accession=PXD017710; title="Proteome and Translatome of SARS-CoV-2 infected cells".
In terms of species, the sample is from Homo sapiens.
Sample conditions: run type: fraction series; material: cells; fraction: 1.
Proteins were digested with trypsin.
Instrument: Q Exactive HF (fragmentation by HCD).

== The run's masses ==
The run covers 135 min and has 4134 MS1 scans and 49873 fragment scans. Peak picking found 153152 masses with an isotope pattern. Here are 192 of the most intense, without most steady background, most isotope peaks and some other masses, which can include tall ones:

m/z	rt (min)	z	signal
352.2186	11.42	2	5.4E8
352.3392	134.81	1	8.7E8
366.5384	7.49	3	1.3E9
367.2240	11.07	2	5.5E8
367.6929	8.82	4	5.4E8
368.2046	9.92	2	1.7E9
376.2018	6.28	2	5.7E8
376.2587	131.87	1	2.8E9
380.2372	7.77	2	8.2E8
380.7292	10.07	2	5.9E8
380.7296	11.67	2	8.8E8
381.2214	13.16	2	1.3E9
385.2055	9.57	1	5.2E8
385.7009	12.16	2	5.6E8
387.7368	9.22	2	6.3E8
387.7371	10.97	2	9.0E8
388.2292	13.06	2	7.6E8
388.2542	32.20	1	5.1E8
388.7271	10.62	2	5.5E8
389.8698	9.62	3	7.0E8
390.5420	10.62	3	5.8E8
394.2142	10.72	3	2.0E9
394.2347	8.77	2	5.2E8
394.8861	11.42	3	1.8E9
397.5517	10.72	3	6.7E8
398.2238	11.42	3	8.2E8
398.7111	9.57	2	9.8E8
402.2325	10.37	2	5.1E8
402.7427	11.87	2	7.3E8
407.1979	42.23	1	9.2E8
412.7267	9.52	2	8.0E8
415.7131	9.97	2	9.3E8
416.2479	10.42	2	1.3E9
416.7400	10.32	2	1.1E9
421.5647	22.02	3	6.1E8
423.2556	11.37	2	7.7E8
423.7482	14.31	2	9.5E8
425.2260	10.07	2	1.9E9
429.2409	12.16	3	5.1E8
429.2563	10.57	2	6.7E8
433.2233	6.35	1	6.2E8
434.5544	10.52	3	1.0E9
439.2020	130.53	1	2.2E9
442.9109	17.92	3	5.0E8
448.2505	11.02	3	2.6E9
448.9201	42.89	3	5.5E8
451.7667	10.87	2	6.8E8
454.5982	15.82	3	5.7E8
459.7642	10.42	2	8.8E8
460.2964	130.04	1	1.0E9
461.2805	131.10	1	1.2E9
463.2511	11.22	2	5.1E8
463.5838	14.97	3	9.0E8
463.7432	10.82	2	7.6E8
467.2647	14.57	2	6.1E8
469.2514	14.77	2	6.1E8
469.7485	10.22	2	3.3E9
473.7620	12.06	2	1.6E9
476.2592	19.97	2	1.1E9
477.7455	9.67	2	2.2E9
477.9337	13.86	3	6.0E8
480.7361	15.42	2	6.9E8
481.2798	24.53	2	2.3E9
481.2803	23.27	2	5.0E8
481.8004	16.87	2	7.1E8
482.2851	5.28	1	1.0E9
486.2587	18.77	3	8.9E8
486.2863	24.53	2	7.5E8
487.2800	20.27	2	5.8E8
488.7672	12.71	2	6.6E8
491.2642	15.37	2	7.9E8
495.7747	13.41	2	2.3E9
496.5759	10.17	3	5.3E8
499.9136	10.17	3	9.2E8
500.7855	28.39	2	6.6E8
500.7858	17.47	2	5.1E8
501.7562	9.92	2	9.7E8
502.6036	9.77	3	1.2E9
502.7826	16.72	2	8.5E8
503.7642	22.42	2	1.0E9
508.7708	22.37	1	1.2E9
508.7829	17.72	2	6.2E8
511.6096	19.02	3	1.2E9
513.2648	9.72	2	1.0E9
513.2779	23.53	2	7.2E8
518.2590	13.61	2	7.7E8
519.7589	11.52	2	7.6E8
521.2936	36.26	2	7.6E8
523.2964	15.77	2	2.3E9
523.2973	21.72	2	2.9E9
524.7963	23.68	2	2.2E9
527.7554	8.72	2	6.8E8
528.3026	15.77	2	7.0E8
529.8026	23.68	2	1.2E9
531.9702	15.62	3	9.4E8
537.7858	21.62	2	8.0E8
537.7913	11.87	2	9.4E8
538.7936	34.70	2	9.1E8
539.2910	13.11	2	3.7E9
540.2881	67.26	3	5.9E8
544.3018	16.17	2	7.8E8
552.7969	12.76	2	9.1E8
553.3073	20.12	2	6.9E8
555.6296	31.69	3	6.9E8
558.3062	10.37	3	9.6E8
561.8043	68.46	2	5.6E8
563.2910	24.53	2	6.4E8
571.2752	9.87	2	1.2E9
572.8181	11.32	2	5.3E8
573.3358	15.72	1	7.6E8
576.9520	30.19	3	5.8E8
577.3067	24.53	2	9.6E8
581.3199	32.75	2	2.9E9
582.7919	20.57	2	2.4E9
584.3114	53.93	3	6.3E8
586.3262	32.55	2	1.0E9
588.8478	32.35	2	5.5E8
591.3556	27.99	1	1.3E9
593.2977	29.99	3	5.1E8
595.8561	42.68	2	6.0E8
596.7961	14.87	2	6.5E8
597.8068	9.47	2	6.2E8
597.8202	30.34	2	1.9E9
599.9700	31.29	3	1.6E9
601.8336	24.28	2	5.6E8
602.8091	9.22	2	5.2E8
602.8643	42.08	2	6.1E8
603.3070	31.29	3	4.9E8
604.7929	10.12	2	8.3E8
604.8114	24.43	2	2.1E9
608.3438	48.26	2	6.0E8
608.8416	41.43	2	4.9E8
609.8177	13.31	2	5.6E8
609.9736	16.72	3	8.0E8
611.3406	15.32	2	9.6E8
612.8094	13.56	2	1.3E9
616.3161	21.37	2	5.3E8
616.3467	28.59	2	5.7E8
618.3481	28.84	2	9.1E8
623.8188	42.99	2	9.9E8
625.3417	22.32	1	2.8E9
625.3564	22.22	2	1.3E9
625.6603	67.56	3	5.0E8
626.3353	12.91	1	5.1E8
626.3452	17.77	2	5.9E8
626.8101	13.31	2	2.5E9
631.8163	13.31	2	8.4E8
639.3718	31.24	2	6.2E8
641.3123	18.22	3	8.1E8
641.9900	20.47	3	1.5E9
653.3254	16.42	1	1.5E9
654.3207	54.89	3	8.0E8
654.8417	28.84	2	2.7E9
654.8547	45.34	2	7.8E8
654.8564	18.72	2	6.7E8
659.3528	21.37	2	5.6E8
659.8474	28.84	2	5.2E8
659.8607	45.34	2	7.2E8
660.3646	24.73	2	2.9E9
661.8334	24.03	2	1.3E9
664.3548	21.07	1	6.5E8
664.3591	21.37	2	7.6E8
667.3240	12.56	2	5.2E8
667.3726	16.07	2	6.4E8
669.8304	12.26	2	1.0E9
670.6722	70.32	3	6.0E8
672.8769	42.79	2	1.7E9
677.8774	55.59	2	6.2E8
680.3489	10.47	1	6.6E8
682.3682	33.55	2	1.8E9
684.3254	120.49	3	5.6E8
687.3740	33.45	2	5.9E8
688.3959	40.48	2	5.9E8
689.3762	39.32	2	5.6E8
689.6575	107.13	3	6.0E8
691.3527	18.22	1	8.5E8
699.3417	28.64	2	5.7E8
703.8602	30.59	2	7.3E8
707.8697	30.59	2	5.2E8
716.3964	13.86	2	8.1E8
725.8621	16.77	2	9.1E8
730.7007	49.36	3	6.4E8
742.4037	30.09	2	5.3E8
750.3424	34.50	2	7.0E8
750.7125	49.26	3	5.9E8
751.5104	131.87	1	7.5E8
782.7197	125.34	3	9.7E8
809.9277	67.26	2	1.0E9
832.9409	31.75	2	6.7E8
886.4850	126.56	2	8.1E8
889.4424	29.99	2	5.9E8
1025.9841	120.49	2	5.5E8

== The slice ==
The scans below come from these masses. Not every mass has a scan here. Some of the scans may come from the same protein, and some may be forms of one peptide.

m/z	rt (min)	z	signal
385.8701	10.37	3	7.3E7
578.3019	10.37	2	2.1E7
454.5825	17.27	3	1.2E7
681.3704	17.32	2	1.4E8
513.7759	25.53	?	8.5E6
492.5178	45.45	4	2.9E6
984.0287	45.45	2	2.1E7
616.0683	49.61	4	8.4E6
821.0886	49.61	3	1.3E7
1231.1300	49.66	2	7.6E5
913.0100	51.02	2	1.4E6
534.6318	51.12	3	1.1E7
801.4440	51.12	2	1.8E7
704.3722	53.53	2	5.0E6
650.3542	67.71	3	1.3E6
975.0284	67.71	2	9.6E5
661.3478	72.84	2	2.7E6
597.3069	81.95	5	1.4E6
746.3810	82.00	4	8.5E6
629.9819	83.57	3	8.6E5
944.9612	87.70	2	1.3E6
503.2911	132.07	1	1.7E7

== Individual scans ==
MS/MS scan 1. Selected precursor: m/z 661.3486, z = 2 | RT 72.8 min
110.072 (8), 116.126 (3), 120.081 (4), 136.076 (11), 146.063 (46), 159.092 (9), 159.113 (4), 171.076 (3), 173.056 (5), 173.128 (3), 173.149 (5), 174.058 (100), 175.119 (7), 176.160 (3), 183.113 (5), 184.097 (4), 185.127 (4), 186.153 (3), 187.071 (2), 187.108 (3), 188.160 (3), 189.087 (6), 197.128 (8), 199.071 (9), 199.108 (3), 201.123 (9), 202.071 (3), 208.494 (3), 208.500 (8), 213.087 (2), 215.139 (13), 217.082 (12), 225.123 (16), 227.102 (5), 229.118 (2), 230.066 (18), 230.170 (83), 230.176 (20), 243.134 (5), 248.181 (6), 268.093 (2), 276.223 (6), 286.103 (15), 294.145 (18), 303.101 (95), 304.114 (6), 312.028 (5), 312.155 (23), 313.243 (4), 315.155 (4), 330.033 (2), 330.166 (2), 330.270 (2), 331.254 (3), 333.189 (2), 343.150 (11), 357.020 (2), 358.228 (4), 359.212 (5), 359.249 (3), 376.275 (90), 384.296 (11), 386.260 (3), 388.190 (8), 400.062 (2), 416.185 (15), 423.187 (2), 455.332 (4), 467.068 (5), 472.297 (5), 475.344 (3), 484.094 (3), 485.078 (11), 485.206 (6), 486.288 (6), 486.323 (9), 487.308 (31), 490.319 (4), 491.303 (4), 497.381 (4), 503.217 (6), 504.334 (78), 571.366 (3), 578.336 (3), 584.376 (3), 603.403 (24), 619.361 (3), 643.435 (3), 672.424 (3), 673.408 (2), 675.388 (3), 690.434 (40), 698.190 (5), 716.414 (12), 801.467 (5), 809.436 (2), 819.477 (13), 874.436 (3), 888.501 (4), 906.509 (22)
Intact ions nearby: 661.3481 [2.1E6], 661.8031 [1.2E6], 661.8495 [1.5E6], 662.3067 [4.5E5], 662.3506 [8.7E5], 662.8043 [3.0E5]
Explained peaks: b(1)+ 174.058, b(2)+ 303.101, y(1)+ 376.275, intact tag 230.170, y(2)+ 504.334, a(1)+ 146.063, y(4)+ 690.434, y(2)-NH3+ 487.308, y(3)+ 603.403, int ELS-H2O 312.155, y(6)+ 906.509, int EL-H2O 225.123, int SES-H2O 286.103, b(3)+ 416.185, y(5)+ 819.477, int EL-CO 215.139, int SE 217.082, y(2)-H2O+ 486.323, int LS 201.123, int SE-H2O 199.071, a(3)+ 388.190, b(4)-H2O+ 485.206, int SES 304.114, b(4)+ 503.217, int SE-CO 189.087, int LS-H2O 183.113, int EL 243.134, y(5)-H2O+ 801.467, int SV-CO 159.113, y(6)-H2O+ 888.501, int LS-CO 173.128, y(1)-NH3+ 359.249, int SV 187.108, y(4)-H2O+ 672.424, int ELS 330.166, y(4)-NH3+ 673.408
Best hit: [+42.0106]-MELSESVQK[+229.1629]
Estimated probability: 0.99

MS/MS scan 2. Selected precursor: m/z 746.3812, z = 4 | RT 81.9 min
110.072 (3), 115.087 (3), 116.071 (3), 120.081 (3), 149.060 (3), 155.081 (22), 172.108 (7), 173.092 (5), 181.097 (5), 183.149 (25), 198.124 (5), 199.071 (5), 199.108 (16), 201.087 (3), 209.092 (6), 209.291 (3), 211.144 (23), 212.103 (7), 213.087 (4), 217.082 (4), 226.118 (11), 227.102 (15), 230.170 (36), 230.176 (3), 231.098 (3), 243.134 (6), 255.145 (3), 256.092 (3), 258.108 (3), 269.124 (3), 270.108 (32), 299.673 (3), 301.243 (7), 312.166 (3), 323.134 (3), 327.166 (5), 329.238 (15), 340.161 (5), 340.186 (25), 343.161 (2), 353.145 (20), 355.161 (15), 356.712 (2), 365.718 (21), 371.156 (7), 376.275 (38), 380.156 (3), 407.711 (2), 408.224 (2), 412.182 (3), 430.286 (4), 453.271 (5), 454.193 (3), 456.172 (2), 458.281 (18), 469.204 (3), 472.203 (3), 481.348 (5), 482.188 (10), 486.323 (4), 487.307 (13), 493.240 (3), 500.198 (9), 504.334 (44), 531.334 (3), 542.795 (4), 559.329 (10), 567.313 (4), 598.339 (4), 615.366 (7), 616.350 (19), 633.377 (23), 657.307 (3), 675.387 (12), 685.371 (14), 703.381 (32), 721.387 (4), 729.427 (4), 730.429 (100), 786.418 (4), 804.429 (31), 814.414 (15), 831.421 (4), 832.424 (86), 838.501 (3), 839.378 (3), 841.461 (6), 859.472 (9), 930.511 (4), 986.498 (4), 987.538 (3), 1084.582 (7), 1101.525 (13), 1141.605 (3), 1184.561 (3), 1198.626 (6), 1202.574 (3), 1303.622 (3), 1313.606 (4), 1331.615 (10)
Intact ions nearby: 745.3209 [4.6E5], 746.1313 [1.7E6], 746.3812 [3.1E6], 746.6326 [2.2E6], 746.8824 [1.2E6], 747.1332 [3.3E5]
Explained peaks: y(4)+ 730.429, b(6)+ 832.424, y(2)+ 504.334, y(1)+ 376.275, intact tag 230.170, int PGD 270.108, b(5)+ 703.381, a(6)+ 804.429, int PL-CO 183.149, int EPL 340.186, y(3)+ 633.377, int PL 211.144, int PG 155.081, y(4)++ 365.718, b(4)+ 616.350, b(2)+ 458.281, int EP-CO 199.108, b(6)-H2O+ 814.414, b(1)+ 329.238, int PEQ 355.161, int EP 227.102, b(5)-H2O+ 685.371, y(2)-NH3+ 487.307, b(9)+ 1101.525, a(5)+ 675.387, int PGA 226.118, b(3)+ 559.329, b(11)+ 1331.615, y(5)+ 859.472, int PGDTE 500.198, y(3)-H2O+ 615.366, int GGP 212.103, y(8)+ 1084.582, int GSEP 371.156, a(1)+ 301.243, int EP-H2O 209.092, int LE 243.134, y(5)-H2O+ 841.461, y(10)+ 1198.626, int AE-CO 173.092, int SE-H2O 199.071, int PLEL 453.271, int PLELGG 567.313, y(8)++ 542.795, y(2)-H2O+ 486.323, int ET-H2O 213.087, int SE 217.082, b(11)-H2O+ 1313.606, b(4)-H2O+ 598.339, a(2)+ 430.286, y(6)+ 930.511, b(8)+ 986.498, int GGPG 269.124, int ET 231.098, int EQ 258.108, y(7)+ 987.538, b(10)-H2O+ 1184.561, a(11)+ 1303.622, b(10)+ 1202.574, y(9)+ 1141.605, int AE 201.087, a(3)+ 531.334, y(4)-H2O++ 356.712
Best hit: [+229.1629]-VETGSEPGDTEPLELGGPGAEPEQK[+229.1629] with an M+1 precursor
Estimated probability: 0.99

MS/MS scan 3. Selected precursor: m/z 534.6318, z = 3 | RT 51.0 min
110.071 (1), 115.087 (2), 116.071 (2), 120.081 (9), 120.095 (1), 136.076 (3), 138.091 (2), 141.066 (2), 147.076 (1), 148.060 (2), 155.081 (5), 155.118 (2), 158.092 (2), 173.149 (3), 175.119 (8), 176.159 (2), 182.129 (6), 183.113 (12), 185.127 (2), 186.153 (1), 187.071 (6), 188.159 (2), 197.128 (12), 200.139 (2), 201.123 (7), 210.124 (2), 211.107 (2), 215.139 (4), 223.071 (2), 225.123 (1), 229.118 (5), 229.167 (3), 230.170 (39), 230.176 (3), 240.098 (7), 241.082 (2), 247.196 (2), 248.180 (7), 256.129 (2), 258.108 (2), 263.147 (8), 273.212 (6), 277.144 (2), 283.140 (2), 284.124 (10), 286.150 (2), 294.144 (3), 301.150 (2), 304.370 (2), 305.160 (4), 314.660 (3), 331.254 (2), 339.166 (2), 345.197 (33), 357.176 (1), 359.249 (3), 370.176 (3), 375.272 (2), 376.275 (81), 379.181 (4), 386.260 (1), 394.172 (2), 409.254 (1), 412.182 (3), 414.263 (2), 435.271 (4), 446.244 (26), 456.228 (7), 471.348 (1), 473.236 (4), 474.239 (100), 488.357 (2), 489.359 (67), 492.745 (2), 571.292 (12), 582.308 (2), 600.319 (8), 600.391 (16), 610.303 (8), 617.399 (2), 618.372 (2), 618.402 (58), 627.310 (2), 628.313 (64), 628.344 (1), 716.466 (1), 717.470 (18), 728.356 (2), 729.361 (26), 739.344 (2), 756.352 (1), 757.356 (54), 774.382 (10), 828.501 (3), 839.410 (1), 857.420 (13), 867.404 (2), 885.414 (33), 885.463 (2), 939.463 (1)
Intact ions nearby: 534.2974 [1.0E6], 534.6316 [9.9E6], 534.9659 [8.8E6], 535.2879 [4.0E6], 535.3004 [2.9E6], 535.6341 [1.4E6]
Explained peaks: b(2)+ 474.239, y(1)+ 376.275, y(2)+ 489.359, b(4)+ 628.313, y(3)+ 618.402, b(5)+ 757.356, intact tag 230.170, b(6)+ 885.414, b(1)+ 345.197, a(5)+ 729.361, a(2)+ 446.244, y(4)+ 717.470, y(3)-H2O+ 600.391, a(6)+ 857.420, b(3)+ 571.292, int EPG 284.124, a(4)+ 600.319, b(4)-H2O+ 610.303, b(2)-H2O+ 456.228, int VE-CO 201.123, int EQ-H2O 240.098, int GE 187.071, int PG 155.081, int VE 229.118, int PGEQ 412.182, y(5)-NH3+ 828.501, y(1)-NH3+ 359.249, int EQ 258.108, int VE-H2O 211.107, b(6)-H2O+ 867.404, int EQV-H2O 339.166, y(5)-H2O++ 414.263, b(5)-H2O+ 739.344, y(2)-H2O+ 471.348, int EQV 357.176
Best hit: [+229.1629]-DEPGEQVELK[+229.1629]
Estimated probability: 0.99

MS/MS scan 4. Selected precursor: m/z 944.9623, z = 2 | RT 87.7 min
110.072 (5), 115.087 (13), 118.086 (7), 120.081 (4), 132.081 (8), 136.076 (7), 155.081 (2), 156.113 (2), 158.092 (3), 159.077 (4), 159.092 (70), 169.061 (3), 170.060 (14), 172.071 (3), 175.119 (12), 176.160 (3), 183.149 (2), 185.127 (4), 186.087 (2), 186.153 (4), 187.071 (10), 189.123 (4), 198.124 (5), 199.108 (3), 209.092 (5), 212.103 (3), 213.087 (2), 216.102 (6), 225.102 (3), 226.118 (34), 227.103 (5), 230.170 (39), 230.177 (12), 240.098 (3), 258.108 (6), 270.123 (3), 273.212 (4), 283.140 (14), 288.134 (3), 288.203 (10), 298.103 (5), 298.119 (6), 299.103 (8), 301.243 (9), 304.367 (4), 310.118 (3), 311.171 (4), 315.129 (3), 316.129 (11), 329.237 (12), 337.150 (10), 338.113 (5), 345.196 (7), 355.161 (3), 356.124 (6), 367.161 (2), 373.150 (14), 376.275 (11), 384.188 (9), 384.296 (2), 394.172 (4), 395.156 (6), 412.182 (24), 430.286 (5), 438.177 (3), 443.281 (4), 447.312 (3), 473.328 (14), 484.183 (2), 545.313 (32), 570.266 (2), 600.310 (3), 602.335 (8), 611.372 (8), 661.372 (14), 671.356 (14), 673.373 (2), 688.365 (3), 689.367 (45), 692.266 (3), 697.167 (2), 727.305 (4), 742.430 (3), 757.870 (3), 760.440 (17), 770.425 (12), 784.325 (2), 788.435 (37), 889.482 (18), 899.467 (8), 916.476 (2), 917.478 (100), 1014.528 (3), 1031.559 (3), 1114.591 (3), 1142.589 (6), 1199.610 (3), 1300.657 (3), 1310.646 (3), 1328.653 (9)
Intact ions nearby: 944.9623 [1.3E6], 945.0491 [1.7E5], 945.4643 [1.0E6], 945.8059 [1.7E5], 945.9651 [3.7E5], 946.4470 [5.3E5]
Explained peaks: b(7)+ 917.478, immonium W 159.092, b(5)+ 689.367, intact tag 230.170, b(6)+ 788.435, int PQ 226.118, b(3)+ 545.313, int EPQG 412.182, a(7)+ 889.482, a(6)+ 760.440, int PQG 283.140, b(5)-H2O+ 671.356, int GEW 373.150, a(5)+ 661.372, b(6)-H2O+ 770.425, b(1)+ 329.237, int EW 316.129, int EPQ-H2O 337.150, int GE 187.071, a(1)+ 301.243, b(11)+ 1328.653, b(4)+ 602.335, b(7)-H2O+ 899.467, y(1)+ 118.086, b(9)+ 1142.589, int EGA 258.108, int EW-H2O 298.119, int PQ-CO 198.124, int EP-H2O 209.092, b(2)+ 430.286, int EP 227.103, y(2)+ 189.123, int GE-CO 159.077, int PQGEWE 727.305, b(10)+ 1199.610, int EGA-H2O 240.098, int QGE 315.129, int EW-CO 288.134, a(9)+ 1114.591, int GE-H2O 169.061, int EP-CO 199.108, a(11)+ 1300.657, int EPQ 355.161, b(11)-H2O+ 1310.646, int QG-CO 158.092, b(8)+ 1014.528, int QG 186.087
Best hit: [+229.1629]-VTN[+0.9840]GSVEPQGEWEGAV
Estimated probability: 0.99

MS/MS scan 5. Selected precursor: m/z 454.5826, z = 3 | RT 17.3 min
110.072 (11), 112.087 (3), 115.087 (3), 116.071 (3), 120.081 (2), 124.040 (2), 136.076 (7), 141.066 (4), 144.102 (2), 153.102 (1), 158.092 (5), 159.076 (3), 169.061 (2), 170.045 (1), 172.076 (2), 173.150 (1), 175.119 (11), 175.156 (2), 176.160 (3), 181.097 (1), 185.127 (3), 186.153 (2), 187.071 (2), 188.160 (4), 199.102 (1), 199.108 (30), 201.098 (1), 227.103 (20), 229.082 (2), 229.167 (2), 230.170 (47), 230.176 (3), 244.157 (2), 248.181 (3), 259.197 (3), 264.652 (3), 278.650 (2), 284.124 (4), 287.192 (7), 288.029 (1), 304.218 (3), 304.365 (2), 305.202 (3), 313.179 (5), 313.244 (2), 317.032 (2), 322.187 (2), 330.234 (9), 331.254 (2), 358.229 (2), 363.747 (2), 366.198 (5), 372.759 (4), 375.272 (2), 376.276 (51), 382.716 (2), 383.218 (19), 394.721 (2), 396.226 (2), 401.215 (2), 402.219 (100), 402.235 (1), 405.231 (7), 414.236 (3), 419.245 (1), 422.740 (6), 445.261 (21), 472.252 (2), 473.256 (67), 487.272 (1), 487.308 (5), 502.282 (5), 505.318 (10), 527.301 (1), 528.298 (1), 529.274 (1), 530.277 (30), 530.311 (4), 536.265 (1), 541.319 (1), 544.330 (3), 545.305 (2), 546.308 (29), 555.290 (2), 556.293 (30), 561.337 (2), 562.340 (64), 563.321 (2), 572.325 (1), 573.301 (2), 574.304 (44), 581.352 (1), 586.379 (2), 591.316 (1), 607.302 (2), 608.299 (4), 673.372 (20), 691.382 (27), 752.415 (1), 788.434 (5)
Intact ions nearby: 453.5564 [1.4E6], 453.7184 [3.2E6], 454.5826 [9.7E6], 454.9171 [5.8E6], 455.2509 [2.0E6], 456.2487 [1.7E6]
Explained peaks: b(2)+ 402.219, b(3)+ 473.256, y(3)+ 562.340, y(1)+ 376.276, intact tag 230.170, b(4)+ 574.304, int TP 199.108, b(4)-H2O+ 556.293, a(4)+ 546.308, y(4)+ 691.382, a(3)+ 445.261, y(4)-H2O+ 673.372, int PE 227.103, y(2)+ 505.318, b(1)+ 287.192, y(5)+ 788.434, y(2)-H2O+ 487.308, int PEG 284.124, int DA-CO 159.076, y(3)-H2O+ 544.330, a(1)+ 259.197, y(7)-NH3++ 472.252, y(2)-H2O++ 244.157, y(5)++ 394.721, int DA 187.071, int TP-H2O 181.097, y(8)-H2O++ 529.274
Best hit: [+229.1629]-GDATPEGEK[+229.1629]
Estimated probability: 0.99

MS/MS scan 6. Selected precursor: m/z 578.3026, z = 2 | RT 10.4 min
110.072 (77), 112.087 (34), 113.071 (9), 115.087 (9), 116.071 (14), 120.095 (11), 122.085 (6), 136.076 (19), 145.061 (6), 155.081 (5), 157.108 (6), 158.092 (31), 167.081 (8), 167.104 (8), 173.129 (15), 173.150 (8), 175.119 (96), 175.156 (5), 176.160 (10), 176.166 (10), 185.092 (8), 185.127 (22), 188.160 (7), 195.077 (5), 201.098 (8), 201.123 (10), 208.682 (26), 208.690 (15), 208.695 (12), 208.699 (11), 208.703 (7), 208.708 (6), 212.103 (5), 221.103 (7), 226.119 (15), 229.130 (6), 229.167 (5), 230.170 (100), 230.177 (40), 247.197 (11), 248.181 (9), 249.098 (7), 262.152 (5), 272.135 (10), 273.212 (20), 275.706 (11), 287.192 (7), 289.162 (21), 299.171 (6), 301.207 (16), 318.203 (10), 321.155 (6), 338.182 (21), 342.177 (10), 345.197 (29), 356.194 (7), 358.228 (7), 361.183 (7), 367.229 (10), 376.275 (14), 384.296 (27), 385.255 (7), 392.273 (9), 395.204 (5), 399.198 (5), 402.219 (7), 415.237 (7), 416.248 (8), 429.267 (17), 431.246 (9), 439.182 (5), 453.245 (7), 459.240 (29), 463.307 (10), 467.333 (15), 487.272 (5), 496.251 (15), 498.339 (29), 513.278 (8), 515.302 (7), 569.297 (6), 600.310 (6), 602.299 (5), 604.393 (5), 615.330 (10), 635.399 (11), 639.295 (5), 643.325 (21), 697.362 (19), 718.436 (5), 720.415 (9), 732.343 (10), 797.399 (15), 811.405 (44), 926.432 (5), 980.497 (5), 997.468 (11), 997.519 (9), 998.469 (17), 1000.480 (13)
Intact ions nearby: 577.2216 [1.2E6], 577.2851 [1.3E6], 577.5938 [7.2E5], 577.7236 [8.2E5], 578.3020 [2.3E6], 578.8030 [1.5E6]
Explained peaks: intact tag 230.170, y(1)+ 175.119, y(8)+ 811.405, immonium R-NH3 112.087, y(1)-NH3+ 158.092, b(1)+ 345.197, b(2)+ 459.240, b(4)+ 643.325, y(7)+ 697.362, b(6)+ 797.399, y(5)-NH3+ 496.251, y(3)-NH3+ 342.177, a(4)+ 615.330, a(2)+ 431.246, y(5)+ 513.278, y(1)-H2O+ 157.108, y(6)+ 600.310, precursor-H2O++ 569.297, y(2)+ 262.152, y(4)-NH3+ 399.198
Best hit: [+229.1629]-DNPSPGPSR
Estimated probability: 0.99

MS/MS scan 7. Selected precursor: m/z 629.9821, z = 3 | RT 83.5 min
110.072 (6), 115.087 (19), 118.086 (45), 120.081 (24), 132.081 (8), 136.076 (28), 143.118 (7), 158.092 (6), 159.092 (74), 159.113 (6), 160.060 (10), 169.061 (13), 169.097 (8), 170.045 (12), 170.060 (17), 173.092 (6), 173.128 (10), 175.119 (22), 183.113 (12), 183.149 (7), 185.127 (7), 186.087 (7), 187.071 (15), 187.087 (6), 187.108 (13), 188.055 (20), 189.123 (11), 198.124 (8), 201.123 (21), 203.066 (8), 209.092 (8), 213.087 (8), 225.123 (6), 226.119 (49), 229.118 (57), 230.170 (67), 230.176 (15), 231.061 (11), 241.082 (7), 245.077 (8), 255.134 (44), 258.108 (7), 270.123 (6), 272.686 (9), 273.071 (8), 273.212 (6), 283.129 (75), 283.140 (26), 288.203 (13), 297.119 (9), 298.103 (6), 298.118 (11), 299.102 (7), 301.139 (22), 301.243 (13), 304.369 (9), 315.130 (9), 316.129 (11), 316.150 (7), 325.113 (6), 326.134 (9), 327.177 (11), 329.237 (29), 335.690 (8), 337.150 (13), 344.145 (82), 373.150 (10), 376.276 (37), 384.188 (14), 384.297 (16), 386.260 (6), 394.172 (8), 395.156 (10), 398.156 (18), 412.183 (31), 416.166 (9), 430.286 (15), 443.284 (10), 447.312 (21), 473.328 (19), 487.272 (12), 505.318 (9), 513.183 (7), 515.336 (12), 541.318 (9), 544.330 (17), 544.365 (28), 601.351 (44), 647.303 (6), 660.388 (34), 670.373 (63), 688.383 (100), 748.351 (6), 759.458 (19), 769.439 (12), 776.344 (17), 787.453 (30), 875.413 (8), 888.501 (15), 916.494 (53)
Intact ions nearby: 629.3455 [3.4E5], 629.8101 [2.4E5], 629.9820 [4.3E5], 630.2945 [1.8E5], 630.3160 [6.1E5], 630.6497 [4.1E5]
Compared with scan 4, the neutral mass is about 0.99 Da lighter. Recurring here: scan 4's b(1)+, b(2)+, y(1)+ and y(2)+. Moved by the same mass: that scan's b(3)+ to 544.330, b(4)+ to 601.351, b(5)+ to 688.383, b(6)+ to 787.453, b(7)+ to 916.494.
Explained peaks: b(5)+ 688.383, immonium W 159.092, intact tag 230.170, b(5)-H2O+ 670.373, b(7)+ 916.494, y(1)+ 118.086, b(4)+ 601.351, a(5)+ 660.388, int EPQG 412.183, b(6)+ 787.453, b(1)+ 329.237, int PQG 283.140, a(6)+ 759.458, b(3)+ 544.330, b(2)+ 430.286, a(7)+ 888.501, a(1)+ 301.243, b(6)-H2O+ 769.439, y(2)+ 189.123, int GEW 373.150, int QGE-H2O 297.119, int QGE 315.130, int EGA 258.108, int SVE 316.150
Best hit: [+229.1629]-VTNGSVEPQGEWEGAV
Estimated probability: 0.99
Another precursor seems to contribute: [+229.1629]-AADC[+57.0215]EVEQWDSDEPIPAK[+229.1629], charge 4, m/z 630.31; its peaks: y(1)+ 376.276, y(2)+ 447.312, b(3)+ 487.272, y(3)+ 544.365, b(4)+ 647.303, b(5)+ 776.344, b(6)+ 875.413

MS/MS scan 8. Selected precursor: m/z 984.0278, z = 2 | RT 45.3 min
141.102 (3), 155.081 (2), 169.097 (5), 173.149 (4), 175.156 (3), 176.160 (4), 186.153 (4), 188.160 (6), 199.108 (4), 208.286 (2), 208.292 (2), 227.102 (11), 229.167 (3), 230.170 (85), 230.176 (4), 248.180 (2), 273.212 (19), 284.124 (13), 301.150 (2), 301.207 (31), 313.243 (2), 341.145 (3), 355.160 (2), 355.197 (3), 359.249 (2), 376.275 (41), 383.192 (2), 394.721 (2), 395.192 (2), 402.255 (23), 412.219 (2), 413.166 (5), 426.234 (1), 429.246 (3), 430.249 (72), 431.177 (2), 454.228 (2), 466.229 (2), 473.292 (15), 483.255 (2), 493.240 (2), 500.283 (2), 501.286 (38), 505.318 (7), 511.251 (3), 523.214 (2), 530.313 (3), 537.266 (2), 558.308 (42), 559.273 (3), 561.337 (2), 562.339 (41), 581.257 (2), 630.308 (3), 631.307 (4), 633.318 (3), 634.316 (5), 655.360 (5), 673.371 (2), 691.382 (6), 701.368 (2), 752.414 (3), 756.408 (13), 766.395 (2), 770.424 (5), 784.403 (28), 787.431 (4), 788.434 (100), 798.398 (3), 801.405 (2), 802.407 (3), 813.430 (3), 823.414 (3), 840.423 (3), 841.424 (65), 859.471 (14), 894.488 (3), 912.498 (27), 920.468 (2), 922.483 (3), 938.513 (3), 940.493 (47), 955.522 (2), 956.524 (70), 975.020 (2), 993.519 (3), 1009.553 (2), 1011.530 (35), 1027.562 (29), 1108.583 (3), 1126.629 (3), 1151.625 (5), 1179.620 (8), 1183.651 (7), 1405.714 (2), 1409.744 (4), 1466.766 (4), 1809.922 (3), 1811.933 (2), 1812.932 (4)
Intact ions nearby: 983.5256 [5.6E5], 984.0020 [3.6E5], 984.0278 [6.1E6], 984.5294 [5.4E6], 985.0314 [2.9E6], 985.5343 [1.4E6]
Explained peaks: y(5)+ 788.434, intact tag 230.170, b(2)+ 430.249, y(7)+ 956.524, b(7)+ 841.424, b(8)+ 940.493, b(4)+ 558.308, y(3)+ 562.339, y(1)+ 376.275, b(3)+ 501.286, b(9)+ 1011.530, b(1)+ 301.207, y(8)+ 1027.562, b(6)+ 784.403, a(8)+ 912.498, a(2)+ 402.255, a(1)+ 273.212, a(3)+ 473.292, y(6)+ 859.471, a(6)+ 756.408, int GPE 284.124, int PE 227.102, b(11)+ 1179.620, y(10)+ 1183.651, y(2)+ 505.318, y(4)+ 691.382, int PEGE 413.166, y(5)-H2O+ 770.424, int AP 169.097, a(11)+ 1151.625, b(5)+ 655.360, int PE-CO 199.108, y(12)+ 1409.744, y(13)+ 1466.766, a(4)+ 530.313, b(9)-H2O+ 993.519, b(7)-H2O+ 823.414, b(8)-H2O+ 922.483, y(7)-H2O+ 938.513, int GPEG 341.145, a(7)+ 813.430, b(10)+ 1108.583, y(9)+ 1126.629, int AP-CO 141.102, int PEGV 383.192, int GP 155.081, int PAPE 395.192, y(4)-H2O+ 673.371, precursor-H2O++ 975.020, int PEGVA 454.228, int PAPEGE 581.257, b(13)+ 1405.714, y(8)-H2O+ 1009.553, int EAGP 355.160, b(6)-H2O+ 766.395, y(1)-NH3+ 359.249
Best hit: [+229.1629]-AEAGPEGVAPAPEGEK[+229.1629]
Estimated probability: 0.99

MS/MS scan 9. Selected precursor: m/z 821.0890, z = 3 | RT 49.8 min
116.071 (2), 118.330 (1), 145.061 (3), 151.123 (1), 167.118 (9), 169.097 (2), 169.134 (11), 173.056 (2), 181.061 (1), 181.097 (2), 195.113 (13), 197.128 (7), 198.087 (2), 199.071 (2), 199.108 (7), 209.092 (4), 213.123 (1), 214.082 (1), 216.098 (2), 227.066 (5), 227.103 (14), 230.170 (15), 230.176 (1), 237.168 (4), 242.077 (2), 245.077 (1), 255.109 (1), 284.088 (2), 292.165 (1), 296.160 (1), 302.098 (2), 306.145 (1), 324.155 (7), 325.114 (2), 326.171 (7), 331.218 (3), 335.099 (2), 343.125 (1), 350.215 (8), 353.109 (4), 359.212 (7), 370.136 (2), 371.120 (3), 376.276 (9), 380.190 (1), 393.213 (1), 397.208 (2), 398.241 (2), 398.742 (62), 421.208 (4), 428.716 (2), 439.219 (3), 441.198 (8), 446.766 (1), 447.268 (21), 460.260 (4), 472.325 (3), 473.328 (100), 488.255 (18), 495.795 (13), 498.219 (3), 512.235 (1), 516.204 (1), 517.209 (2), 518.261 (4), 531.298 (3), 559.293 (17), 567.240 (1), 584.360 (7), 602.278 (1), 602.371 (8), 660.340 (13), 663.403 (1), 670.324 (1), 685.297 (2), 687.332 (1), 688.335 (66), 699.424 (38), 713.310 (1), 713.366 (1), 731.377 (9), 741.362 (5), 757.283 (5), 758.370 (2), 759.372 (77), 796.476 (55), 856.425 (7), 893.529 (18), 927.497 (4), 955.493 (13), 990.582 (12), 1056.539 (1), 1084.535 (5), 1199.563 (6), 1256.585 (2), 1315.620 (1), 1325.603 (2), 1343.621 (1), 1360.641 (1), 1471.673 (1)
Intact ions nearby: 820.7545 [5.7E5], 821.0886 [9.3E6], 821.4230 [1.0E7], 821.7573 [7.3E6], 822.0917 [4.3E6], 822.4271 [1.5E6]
Explained peaks: y(2)+ 473.328, b(5)+ 759.372, b(4)+ 688.335, y(5)++ 398.742, y(5)+ 796.476, y(4)+ 699.424, y(6)++ 447.268, b(2)+ 488.255, y(6)+ 893.529, b(3)+ 559.293, intact tag 230.170, int PE 227.103, int PP 195.113, a(4)+ 660.340, y(7)++ 495.795, b(7)+ 955.493, y(7)+ 990.582, int PV-CO 169.134, a(5)+ 731.377, y(1)+ 376.276, int PP-CO 167.118, int PVED 441.198, y(4)++ 350.215, y(3)+ 602.371, int PV 197.128, b(1)+ 359.212, int PPE 324.155, b(6)+ 856.425, y(3)-H2O+ 584.360, int PE-CO 199.108, int PVE 326.171, b(9)+ 1199.563, int ED-H2O 227.066, b(5)-H2O+ 741.362, b(8)+ 1084.535, y(2)++ 237.168, int PPPE 421.208, a(2)+ 460.260, a(7)+ 927.497, int PE-H2O 209.092, int PPPPE 518.261, a(1)+ 331.218, a(3)+ 531.298, int PVEDG 498.219, int GS 145.061, int DG 173.056, int EDG-H2O 284.088, b(11)-H2O+ 1325.603, int SQ 216.098, int SQ-H2O 198.087, int EAPV 397.208, b(10)+ 1256.585, int EDG 302.098, int AP 169.097, int PPE-H2O 306.145, b(11)+ 1343.621, b(4)-H2O+ 670.324, int PPP 292.165, b(12)+ 1471.673, a(8)+ 1056.539, int ED 245.077, a(11)+ 1315.620
Best hit: [+229.1629]-EEAEAPVEDGSQPPPPEPK[+229.1629]
Estimated probability: 0.99

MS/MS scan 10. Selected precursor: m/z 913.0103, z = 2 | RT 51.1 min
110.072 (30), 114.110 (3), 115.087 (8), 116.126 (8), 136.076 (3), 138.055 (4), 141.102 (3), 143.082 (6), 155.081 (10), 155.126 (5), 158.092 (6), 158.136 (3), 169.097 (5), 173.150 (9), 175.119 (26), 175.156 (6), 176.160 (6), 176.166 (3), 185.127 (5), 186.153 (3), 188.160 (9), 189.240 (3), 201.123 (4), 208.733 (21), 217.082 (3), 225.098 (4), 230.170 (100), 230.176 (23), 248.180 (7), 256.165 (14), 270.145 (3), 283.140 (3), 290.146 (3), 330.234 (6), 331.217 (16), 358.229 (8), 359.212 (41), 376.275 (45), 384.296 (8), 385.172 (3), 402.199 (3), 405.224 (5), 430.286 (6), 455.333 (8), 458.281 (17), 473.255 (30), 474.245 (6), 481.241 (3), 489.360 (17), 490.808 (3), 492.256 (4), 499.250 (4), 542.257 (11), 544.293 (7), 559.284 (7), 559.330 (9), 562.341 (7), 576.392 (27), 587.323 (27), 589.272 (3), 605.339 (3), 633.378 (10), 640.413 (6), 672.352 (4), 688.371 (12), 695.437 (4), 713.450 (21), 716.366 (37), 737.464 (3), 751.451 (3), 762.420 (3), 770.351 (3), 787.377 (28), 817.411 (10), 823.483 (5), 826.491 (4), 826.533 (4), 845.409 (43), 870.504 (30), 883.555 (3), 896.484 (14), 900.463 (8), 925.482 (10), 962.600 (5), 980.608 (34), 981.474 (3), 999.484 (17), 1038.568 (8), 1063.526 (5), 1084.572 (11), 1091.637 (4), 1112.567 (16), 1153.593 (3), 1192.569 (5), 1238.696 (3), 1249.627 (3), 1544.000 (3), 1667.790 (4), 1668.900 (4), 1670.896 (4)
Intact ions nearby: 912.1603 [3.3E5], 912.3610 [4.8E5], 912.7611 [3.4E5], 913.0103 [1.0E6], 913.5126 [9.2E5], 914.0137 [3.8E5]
Explained peaks: intact tag 230.170, y(1)+ 376.275, b(5)+ 845.409, b(1)+ 359.212, b(4)+ 716.366, y(7)+ 980.608, immonium H 110.072, b(3)+ 587.323, y(3)+ 576.392, y(4)+ 713.450, b(7)+ 999.484, y(2)+ 489.360, b(2)+ 458.281, a(1)+ 331.217, b(8)+ 1112.567, a(4)+ 688.371, a(8)+ 1084.572, a(5)+ 817.411, int PG 155.081, a(3)+ 559.330, a(2)+ 430.286, int PGIH 405.224, y(7)-H2O+ 962.600, int HS 225.098, y(8)-H2O+ 1091.637, int PGIHS 492.256, y(5)+ 826.533, int SL 201.123, y(4)-H2O+ 695.437, y(6)+ 883.555, int PGIHSL 605.339, b(9)+ 1249.627, y(7)++ 490.808, b(7)-H2O+ 981.474, y(9)+ 1238.696
Best hit: [+229.1629]-EVEEEPGIHSLK[+229.1629]
Estimated probability: 0.99
Another precursor seems to contribute: [+229.1629]-QDAQDLYEAGEK[+229.1629], charge 2, m/z 912.97; its peaks: b(2)+ 473.255, b(3)+ 544.293, y(3)+ 562.341, y(4)+ 633.378, b(4)+ 672.352, y(5)+ 762.420, b(5)+ 787.377, b(6)+ 900.463, y(6)+ 925.482, y(7)+ 1038.568, b(7)+ 1063.526, y(8)+ 1153.593, b(8)+ 1192.569

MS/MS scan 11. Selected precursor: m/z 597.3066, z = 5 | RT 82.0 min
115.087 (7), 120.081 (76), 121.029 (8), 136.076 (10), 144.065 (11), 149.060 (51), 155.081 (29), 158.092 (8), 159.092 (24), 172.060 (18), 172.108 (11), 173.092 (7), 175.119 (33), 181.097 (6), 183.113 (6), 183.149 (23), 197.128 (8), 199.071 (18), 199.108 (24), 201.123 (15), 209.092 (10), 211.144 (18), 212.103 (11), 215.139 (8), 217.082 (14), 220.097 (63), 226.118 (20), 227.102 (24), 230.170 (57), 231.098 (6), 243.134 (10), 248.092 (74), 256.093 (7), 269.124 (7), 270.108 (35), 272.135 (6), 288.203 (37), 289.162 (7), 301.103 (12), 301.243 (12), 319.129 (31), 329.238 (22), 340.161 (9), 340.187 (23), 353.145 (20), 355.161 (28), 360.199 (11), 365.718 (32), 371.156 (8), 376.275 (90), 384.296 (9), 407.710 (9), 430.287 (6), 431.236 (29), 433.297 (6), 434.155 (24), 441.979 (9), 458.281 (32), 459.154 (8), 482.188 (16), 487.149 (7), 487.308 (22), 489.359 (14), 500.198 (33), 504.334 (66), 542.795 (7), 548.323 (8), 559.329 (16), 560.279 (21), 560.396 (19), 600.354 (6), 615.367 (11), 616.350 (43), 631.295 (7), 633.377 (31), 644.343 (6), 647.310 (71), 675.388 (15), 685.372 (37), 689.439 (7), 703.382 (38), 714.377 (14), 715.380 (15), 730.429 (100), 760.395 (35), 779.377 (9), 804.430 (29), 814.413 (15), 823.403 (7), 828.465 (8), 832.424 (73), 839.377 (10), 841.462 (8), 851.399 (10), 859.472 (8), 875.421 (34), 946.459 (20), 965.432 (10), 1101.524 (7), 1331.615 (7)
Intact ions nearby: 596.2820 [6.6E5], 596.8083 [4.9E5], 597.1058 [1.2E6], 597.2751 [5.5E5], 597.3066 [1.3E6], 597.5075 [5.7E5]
Explained peaks: y(4)+ 730.429, y(1)+ 376.275, b(6)+ 832.424, y(2)+ 504.334, intact tag 230.170, b(4)+ 616.350, b(5)+ 703.382, b(5)-H2O+ 685.372, int PGD 270.108, int PGDTE 500.198, y(4)++ 365.718, b(2)+ 458.281, y(3)+ 633.377, a(6)+ 804.430, int PEQ 355.161, int EPL 340.187, b(1)+ 329.238, y(2)-NH3+ 487.308, int PGA 226.118, b(3)+ 559.329, a(5)+ 675.388, b(6)-H2O+ 814.413, a(1)+ 301.243, y(3)-H2O+ 615.367, int GGP 212.103, y(5)-H2O+ 841.462, y(5)+ 859.472, int GSEP 371.156, int GGPG 269.124, y(8)++ 542.795, b(9)+ 1101.524, b(11)+ 1331.615, a(2)+ 430.287
Best hit: [+229.1629]-VETGSEPGDTEPLELGGPGAEPEQK[+229.1629] with an M+1 precursor
Estimated probability: 0.99

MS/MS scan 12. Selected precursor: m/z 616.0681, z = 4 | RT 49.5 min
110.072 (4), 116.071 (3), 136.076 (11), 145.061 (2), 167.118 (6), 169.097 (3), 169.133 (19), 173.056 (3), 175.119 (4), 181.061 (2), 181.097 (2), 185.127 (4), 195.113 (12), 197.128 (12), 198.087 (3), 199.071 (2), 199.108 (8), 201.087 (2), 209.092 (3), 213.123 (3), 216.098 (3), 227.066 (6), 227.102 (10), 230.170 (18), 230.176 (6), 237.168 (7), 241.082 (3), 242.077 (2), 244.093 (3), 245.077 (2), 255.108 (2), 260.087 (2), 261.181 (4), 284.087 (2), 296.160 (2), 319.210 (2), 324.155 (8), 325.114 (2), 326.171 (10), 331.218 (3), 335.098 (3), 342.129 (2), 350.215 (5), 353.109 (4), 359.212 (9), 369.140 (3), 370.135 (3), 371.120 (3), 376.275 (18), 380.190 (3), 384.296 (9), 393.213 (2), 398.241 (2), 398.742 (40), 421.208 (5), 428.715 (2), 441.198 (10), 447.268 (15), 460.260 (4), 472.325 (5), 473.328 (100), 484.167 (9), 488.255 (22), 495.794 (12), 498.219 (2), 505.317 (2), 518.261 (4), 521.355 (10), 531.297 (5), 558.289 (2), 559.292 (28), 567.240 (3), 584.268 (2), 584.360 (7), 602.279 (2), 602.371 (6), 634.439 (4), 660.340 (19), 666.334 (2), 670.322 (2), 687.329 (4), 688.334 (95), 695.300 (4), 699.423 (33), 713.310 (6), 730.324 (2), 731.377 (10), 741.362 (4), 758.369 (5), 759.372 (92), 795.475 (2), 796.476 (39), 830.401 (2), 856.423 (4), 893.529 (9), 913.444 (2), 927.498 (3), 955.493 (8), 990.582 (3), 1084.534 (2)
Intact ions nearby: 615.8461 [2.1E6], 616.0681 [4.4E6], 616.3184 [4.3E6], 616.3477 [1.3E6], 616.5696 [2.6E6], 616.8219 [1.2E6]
Same neutral mass as scan 9, at another charge and at about the same time. Recurring here: that scan's y(4)+, y(4)++, y(5)+, y(5)++, y(6)+, y(6)++, y(7)+ and y(7)++.
Explained peaks: y(2)+ 473.328, b(4)+ 688.334, b(5)+ 759.372, y(5)++ 398.742, y(5)+ 796.476, y(4)+ 699.423, b(3)+ 559.292, b(2)+ 488.255, int PV-CO 169.133, a(4)+ 660.340, intact tag 230.170, y(1)+ 376.275, y(6)++ 447.268, int PP 195.113, y(7)++ 495.794, int PV 197.128, int PE 227.102, a(5)+ 731.377, int PVE 326.171, int PVED 441.198, b(1)+ 359.212, y(6)+ 893.529, b(7)+ 955.493, int PPE 324.155, int PE-CO 199.108, y(3)-H2O+ 584.360, y(2)++ 237.168, y(3)+ 602.371, int ED-H2O 227.066, int PP-CO 167.118, a(3)+ 531.297, int PPPE 421.208, y(4)++ 350.215, b(6)+ 856.423, a(2)+ 460.260, int PPPPE 518.261, b(5)-H2O+ 741.362, int AP 169.097, int DG 173.056, a(1)+ 331.218, a(7)+ 927.498, int PE-H2O 209.092, int SQ-H2O 198.087, y(7)+ 990.582, int SQ 216.098, b(8)+ 1084.534, int DGS-H2O 242.077, int GS 145.061, int PVEDG 498.219, int EA 201.087, int ED 245.077, b(4)-H2O+ 670.322, int DGS 260.087
Best hit: [+229.1629]-EEAEAPVEDGSQPPPPEPK[+229.1629]
Estimated probability: 0.99

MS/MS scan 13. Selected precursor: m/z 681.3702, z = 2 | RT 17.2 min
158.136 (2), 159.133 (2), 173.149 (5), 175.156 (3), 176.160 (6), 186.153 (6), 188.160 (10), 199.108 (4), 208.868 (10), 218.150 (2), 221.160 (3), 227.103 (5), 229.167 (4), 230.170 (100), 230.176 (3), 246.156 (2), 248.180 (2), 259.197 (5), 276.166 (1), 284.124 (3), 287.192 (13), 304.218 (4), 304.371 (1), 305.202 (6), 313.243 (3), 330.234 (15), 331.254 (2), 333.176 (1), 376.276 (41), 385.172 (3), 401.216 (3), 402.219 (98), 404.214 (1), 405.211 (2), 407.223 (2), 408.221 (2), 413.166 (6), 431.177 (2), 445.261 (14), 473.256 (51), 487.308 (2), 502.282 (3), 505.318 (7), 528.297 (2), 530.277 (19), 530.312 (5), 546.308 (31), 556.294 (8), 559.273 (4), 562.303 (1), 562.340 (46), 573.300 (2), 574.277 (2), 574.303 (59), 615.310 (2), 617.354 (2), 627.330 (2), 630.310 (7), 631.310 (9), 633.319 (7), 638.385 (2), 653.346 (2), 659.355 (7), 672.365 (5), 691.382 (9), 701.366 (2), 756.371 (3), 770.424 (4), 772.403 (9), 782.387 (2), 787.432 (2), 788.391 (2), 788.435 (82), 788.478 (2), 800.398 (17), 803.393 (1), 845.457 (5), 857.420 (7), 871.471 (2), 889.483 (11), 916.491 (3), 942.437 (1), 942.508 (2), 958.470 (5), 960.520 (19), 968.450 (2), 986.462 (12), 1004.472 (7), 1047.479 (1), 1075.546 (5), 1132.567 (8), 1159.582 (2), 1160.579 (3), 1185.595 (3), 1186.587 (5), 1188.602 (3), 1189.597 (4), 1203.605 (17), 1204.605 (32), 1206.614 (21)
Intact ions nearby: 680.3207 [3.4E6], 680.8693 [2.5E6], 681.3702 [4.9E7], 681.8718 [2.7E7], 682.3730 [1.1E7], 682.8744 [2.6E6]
The same neutral mass as scan 5, at another charge and at about the same time. Shared peaks include scan 5's b(2)+, b(3)+, b(4)+, y(1)+, y(2)+, y(3)+, y(4)+ and y(5)+.
Explained peaks: intact tag 230.170, b(2)+ 402.219, y(5)+ 788.435, b(4)+ 574.303, b(3)+ 473.256, y(3)+ 562.340, y(1)+ 376.276, a(4)+ 546.308, y(7)+ 960.520, b(6)+ 800.398, a(3)+ 445.261, b(1)+ 287.192, b(8)+ 986.462, y(6)+ 889.483, a(6)+ 772.403, y(4)+ 691.382, b(4)-H2O+ 556.294, b(7)+ 857.420, y(2)+ 505.318, int PEGE 413.166, int PE 227.103, a(8)+ 958.470, precursor-H2O++ 672.365, a(1)+ 259.197, y(8)+ 1075.546, y(5)-H2O+ 770.424, int TP 199.108, int PEG 284.124, int DATP 385.172, y(2)-H2O+ 487.308, y(7)-H2O+ 942.508, b(5)-H2O+ 653.346, y(6)-H2O+ 871.471, b(8)-H2O+ 968.450, b(6)-H2O+ 782.387
Best hit: [+229.1629]-GDATPEGEK[+229.1629]
Estimated probability: 0.99

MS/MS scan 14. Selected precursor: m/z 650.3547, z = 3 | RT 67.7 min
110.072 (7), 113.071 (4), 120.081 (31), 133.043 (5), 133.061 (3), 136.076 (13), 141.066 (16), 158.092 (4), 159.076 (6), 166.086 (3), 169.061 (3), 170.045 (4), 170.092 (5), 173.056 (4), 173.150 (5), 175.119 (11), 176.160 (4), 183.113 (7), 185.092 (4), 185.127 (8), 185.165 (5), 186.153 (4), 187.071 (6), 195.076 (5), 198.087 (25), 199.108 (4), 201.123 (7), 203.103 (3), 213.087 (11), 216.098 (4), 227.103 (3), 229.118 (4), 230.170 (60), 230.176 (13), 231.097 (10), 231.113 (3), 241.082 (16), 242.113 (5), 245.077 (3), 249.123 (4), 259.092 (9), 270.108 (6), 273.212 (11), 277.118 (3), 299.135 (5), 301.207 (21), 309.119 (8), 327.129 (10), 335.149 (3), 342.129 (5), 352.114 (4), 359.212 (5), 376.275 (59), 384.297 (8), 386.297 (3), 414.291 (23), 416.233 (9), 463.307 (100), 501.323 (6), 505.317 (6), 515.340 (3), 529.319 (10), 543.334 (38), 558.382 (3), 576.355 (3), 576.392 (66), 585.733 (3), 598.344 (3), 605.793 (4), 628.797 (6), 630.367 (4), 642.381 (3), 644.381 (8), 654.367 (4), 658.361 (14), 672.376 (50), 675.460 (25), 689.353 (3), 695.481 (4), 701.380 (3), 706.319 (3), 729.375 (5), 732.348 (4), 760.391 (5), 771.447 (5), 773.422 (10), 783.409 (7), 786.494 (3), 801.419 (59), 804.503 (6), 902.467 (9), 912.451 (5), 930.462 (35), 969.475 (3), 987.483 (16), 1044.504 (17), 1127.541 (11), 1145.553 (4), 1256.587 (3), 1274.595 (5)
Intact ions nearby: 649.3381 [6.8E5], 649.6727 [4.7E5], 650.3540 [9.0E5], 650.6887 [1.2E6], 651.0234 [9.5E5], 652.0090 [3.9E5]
Explained peaks: y(2)+ 463.307, y(3)+ 576.392, intact tag 230.170, y(1)+ 376.275, b(5)+ 801.419, b(4)+ 672.376, b(3)+ 543.334, b(6)+ 930.462, int GGT-H2O 198.087, y(4)+ 675.460, b(2)+ 414.291, b(1)+ 301.207, b(8)+ 1044.504, b(7)+ 987.483, int GT-H2O 141.066, int EE-H2O 241.082, a(1)+ 273.212, b(9)-H2O+ 1127.541, int TE-H2O 213.087, int TE 231.097, a(5)+ 773.422, a(6)+ 902.467, int EE 259.092, a(4)+ 644.381, b(5)-H2O+ 783.409, int LS 201.123, int LS-H2O 183.113, int GT 159.076, int EG 187.071, y(5)+ 804.503, b(10)+ 1274.595, b(6)-H2O+ 912.451, int EV 229.118, int GGT 216.098, b(4)-H2O+ 654.367, b(9)+ 1145.553, int TE-CO 203.103, a(2)+ 386.297, b(7)-H2O+ 969.475, y(3)-H2O+ 558.382, y(5)-H2O+ 786.494, a(3)+ 515.340, int EG-H2O 169.061, b(10)-H2O+ 1256.587
Best hit: [+229.1629]-ALEEEEGGTEVLSK[+229.1629]
Estimated probability: 0.99

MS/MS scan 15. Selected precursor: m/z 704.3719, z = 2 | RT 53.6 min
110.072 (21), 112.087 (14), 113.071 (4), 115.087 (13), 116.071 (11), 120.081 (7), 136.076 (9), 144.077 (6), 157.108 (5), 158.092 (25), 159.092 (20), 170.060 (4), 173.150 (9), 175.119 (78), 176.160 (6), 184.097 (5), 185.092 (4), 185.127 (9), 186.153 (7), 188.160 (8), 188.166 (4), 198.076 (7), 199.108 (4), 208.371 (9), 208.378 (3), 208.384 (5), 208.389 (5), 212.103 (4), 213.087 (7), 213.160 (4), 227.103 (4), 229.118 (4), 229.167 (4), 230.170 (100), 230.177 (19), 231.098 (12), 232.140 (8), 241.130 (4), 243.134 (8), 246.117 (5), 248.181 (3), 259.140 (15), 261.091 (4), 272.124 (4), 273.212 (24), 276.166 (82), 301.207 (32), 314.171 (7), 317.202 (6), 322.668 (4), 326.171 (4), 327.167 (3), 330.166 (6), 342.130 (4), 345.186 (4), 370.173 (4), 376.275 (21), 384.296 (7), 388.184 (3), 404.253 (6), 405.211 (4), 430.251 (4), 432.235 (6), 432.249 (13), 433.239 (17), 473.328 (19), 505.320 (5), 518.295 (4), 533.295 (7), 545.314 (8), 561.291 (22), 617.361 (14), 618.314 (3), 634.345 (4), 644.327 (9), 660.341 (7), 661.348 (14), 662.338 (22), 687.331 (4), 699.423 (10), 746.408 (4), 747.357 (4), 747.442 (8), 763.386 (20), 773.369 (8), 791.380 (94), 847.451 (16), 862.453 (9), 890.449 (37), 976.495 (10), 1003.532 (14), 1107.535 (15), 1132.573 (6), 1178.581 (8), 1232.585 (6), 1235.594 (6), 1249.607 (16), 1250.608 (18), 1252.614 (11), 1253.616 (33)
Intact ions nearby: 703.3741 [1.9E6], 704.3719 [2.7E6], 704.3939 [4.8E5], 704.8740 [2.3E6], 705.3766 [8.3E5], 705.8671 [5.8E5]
Explained peaks: intact tag 230.170, b(5)+ 791.380, y(2)+ 276.166, y(1)+ 175.119, b(6)+ 890.449, b(1)+ 301.207, y(1)-NH3+ 158.092, a(1)+ 273.212, b(3)+ 561.291, b(4)+ 662.338, a(5)+ 763.386, y(7)+ 847.451, y(9)+ 1107.535, y(2)-NH3+ 259.140, y(5)+ 617.361, immonium R-NH3 112.087, b(7)+ 1003.532, b(2)+ 432.249, int ET 231.098, y(8)+ 976.495, b(4)-H2O+ 644.327, a(6)+ 862.453, int LE 243.134, b(5)-H2O+ 773.369, a(3)+ 533.295, int ET-H2O 213.087, b(8)+ 1132.573, a(2)+ 404.253, int TEV 330.166, y(1)-H2O+ 157.108, y(6)+ 746.408, int EV 229.118, a(4)+ 634.345, y(3)+ 405.211, int VL 213.160, int ME 261.091, y(4)+ 518.295, y(3)-NH3+ 388.184
Best hit: [+229.1629]-AMETEVLETR
Estimated probability: 0.99

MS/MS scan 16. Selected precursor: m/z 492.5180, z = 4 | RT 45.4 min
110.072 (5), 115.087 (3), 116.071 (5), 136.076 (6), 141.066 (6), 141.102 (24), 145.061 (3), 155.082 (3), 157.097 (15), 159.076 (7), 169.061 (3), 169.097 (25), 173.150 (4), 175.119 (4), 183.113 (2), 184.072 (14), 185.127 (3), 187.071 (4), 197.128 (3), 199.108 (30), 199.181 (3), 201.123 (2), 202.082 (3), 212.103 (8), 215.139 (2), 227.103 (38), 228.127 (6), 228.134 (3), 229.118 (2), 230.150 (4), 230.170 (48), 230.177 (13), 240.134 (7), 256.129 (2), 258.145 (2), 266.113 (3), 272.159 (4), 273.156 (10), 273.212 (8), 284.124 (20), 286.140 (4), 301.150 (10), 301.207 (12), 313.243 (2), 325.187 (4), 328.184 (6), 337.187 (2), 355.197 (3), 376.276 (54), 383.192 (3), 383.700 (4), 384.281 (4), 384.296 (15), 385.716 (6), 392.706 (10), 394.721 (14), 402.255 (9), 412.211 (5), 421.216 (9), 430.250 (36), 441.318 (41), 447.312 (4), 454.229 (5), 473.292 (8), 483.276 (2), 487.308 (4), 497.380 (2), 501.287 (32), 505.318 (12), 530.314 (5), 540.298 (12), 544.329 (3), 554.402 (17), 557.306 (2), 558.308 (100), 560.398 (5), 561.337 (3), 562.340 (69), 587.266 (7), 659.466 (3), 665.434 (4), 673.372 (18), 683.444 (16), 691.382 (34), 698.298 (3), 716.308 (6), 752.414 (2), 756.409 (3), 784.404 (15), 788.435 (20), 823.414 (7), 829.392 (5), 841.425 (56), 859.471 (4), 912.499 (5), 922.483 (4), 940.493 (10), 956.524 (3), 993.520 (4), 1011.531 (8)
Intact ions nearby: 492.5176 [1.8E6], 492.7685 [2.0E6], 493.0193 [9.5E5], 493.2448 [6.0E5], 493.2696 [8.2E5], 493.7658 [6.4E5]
Same neutral mass as scan 8, in a different charge state and at about the same time. Shared peaks include that scan's b(9)+, y(1)+, y(2)+, y(3)+, y(4)+, y(5)+, y(6)+ and y(7)+.
Explained peaks: b(4)+ 558.308, y(3)+ 562.340, b(7)+ 841.425, y(1)+ 376.276, intact tag 230.170, int PE 227.103, b(2)+ 430.250, y(4)+ 691.382, b(3)+ 501.287, int PE-CO 199.108, int AP 169.097, int AP-CO 141.102, y(5)+ 788.435, int GPE 284.124, y(4)-H2O+ 673.372, int GV 157.097, b(6)+ 784.404, y(5)++ 394.721, y(2)+ 505.318, b(4)-H2O+ 540.298, b(1)+ 301.207, b(8)+ 940.493, a(2)+ 402.255, b(9)+ 1011.531, a(1)+ 273.212, a(3)+ 473.292, int APA 240.134, int EG-CO 159.076, b(7)-H2O+ 823.414, y(5)-H2O++ 385.716, a(8)+ 912.499, int PEGVA 454.229, a(4)+ 530.314, int EG 187.071, b(9)-H2O+ 993.520, y(6)+ 859.471, b(8)-H2O+ 922.483, y(2)-H2O+ 487.308, int GVAP 325.187, int EGV 286.140, a(6)+ 756.409, int GVA 228.134, int GP 155.082, y(3)-H2O+ 544.329, int EG-H2O 169.061, int PEGV 383.192, int GPE-H2O 266.113, y(7)+ 956.524, y(4)-H2O++ 337.187, b(3)-H2O+ 483.276
Best hit: [+229.1629]-AEAGPEGVAPAPEGEK[+229.1629]
Estimated probability: 0.99

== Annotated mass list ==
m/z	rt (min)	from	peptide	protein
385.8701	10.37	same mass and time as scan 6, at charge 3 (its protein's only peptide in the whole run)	[+229.1629]-DNPSPGPSR	AVEN (rests on one peptide)
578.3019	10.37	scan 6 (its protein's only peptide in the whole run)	[+229.1629]-DNPSPGPSR	AVEN (rests on one peptide)
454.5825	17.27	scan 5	[+229.1629]-GDATPEGEK[+229.1629]	HYOU1
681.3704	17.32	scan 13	[+229.1629]-GDATPEGEK[+229.1629]	HYOU1
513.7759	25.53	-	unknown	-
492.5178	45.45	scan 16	[+229.1629]-AEAGPEGVAPAPEGEK[+229.1629]	HYOU1
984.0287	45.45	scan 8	[+229.1629]-AEAGPEGVAPAPEGEK[+229.1629]	HYOU1
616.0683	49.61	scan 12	[+229.1629]-EEAEAPVEDGSQPPPPEPK[+229.1629]	HYOU1
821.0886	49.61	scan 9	[+229.1629]-EEAEAPVEDGSQPPPPEPK[+229.1629]	HYOU1
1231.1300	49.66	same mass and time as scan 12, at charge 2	[+229.1629]-EEAEAPVEDGSQPPPPEPK[+229.1629]	HYOU1
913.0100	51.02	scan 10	[+229.1629]-EVEEEPGIHSLK[+229.1629]	HYOU1
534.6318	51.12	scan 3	[+229.1629]-DEPGEQVELK[+229.1629]	HYOU1
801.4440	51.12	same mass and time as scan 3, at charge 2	[+229.1629]-DEPGEQVELK[+229.1629]	HYOU1
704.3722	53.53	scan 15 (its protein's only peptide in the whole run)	[+229.1629]-AMETEVLETR	CSTF2T (rests on one peptide)
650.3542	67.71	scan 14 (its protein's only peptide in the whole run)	[+229.1629]-ALEEEEGGTEVLSK[+229.1629]	DUS1L (rests on one peptide)
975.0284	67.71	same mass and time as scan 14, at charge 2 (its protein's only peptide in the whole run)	[+229.1629]-ALEEEEGGTEVLSK[+229.1629]	DUS1L (rests on one peptide)
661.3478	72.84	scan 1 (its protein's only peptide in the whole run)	[+42.0106]-MELSESVQK[+229.1629]	COMMD3 (rests on one peptide)
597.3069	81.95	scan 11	[+229.1629]-VETGSEPGDTEPLELGGPGAEPEQK[+229.1629] with an M+1 precursor	HYOU1
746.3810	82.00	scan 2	[+229.1629]-VETGSEPGDTEPLELGGPGAEPEQK[+229.1629] with an M+1 precursor	HYOU1
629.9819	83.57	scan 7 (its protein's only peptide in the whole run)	[+229.1629]-VTNGSVEPQGEWEGAV	GPR107 (rests on one peptide)
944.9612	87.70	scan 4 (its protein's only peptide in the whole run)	[+229.1629]-VTN[+0.9840]GSVEPQGEWEGAV	GPR107 (rests on one peptide)
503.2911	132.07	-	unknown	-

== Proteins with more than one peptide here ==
- Scans 2, 3, 5, 8, 9, 10, 11, 12, 13 and 16: 6 peptides of Hypoxia up-regulated protein 1 (HYOU1, Q9Y4L1). These scans cover residues 452-463, 614-651, 670-685 and 960-984 of its 999 residues.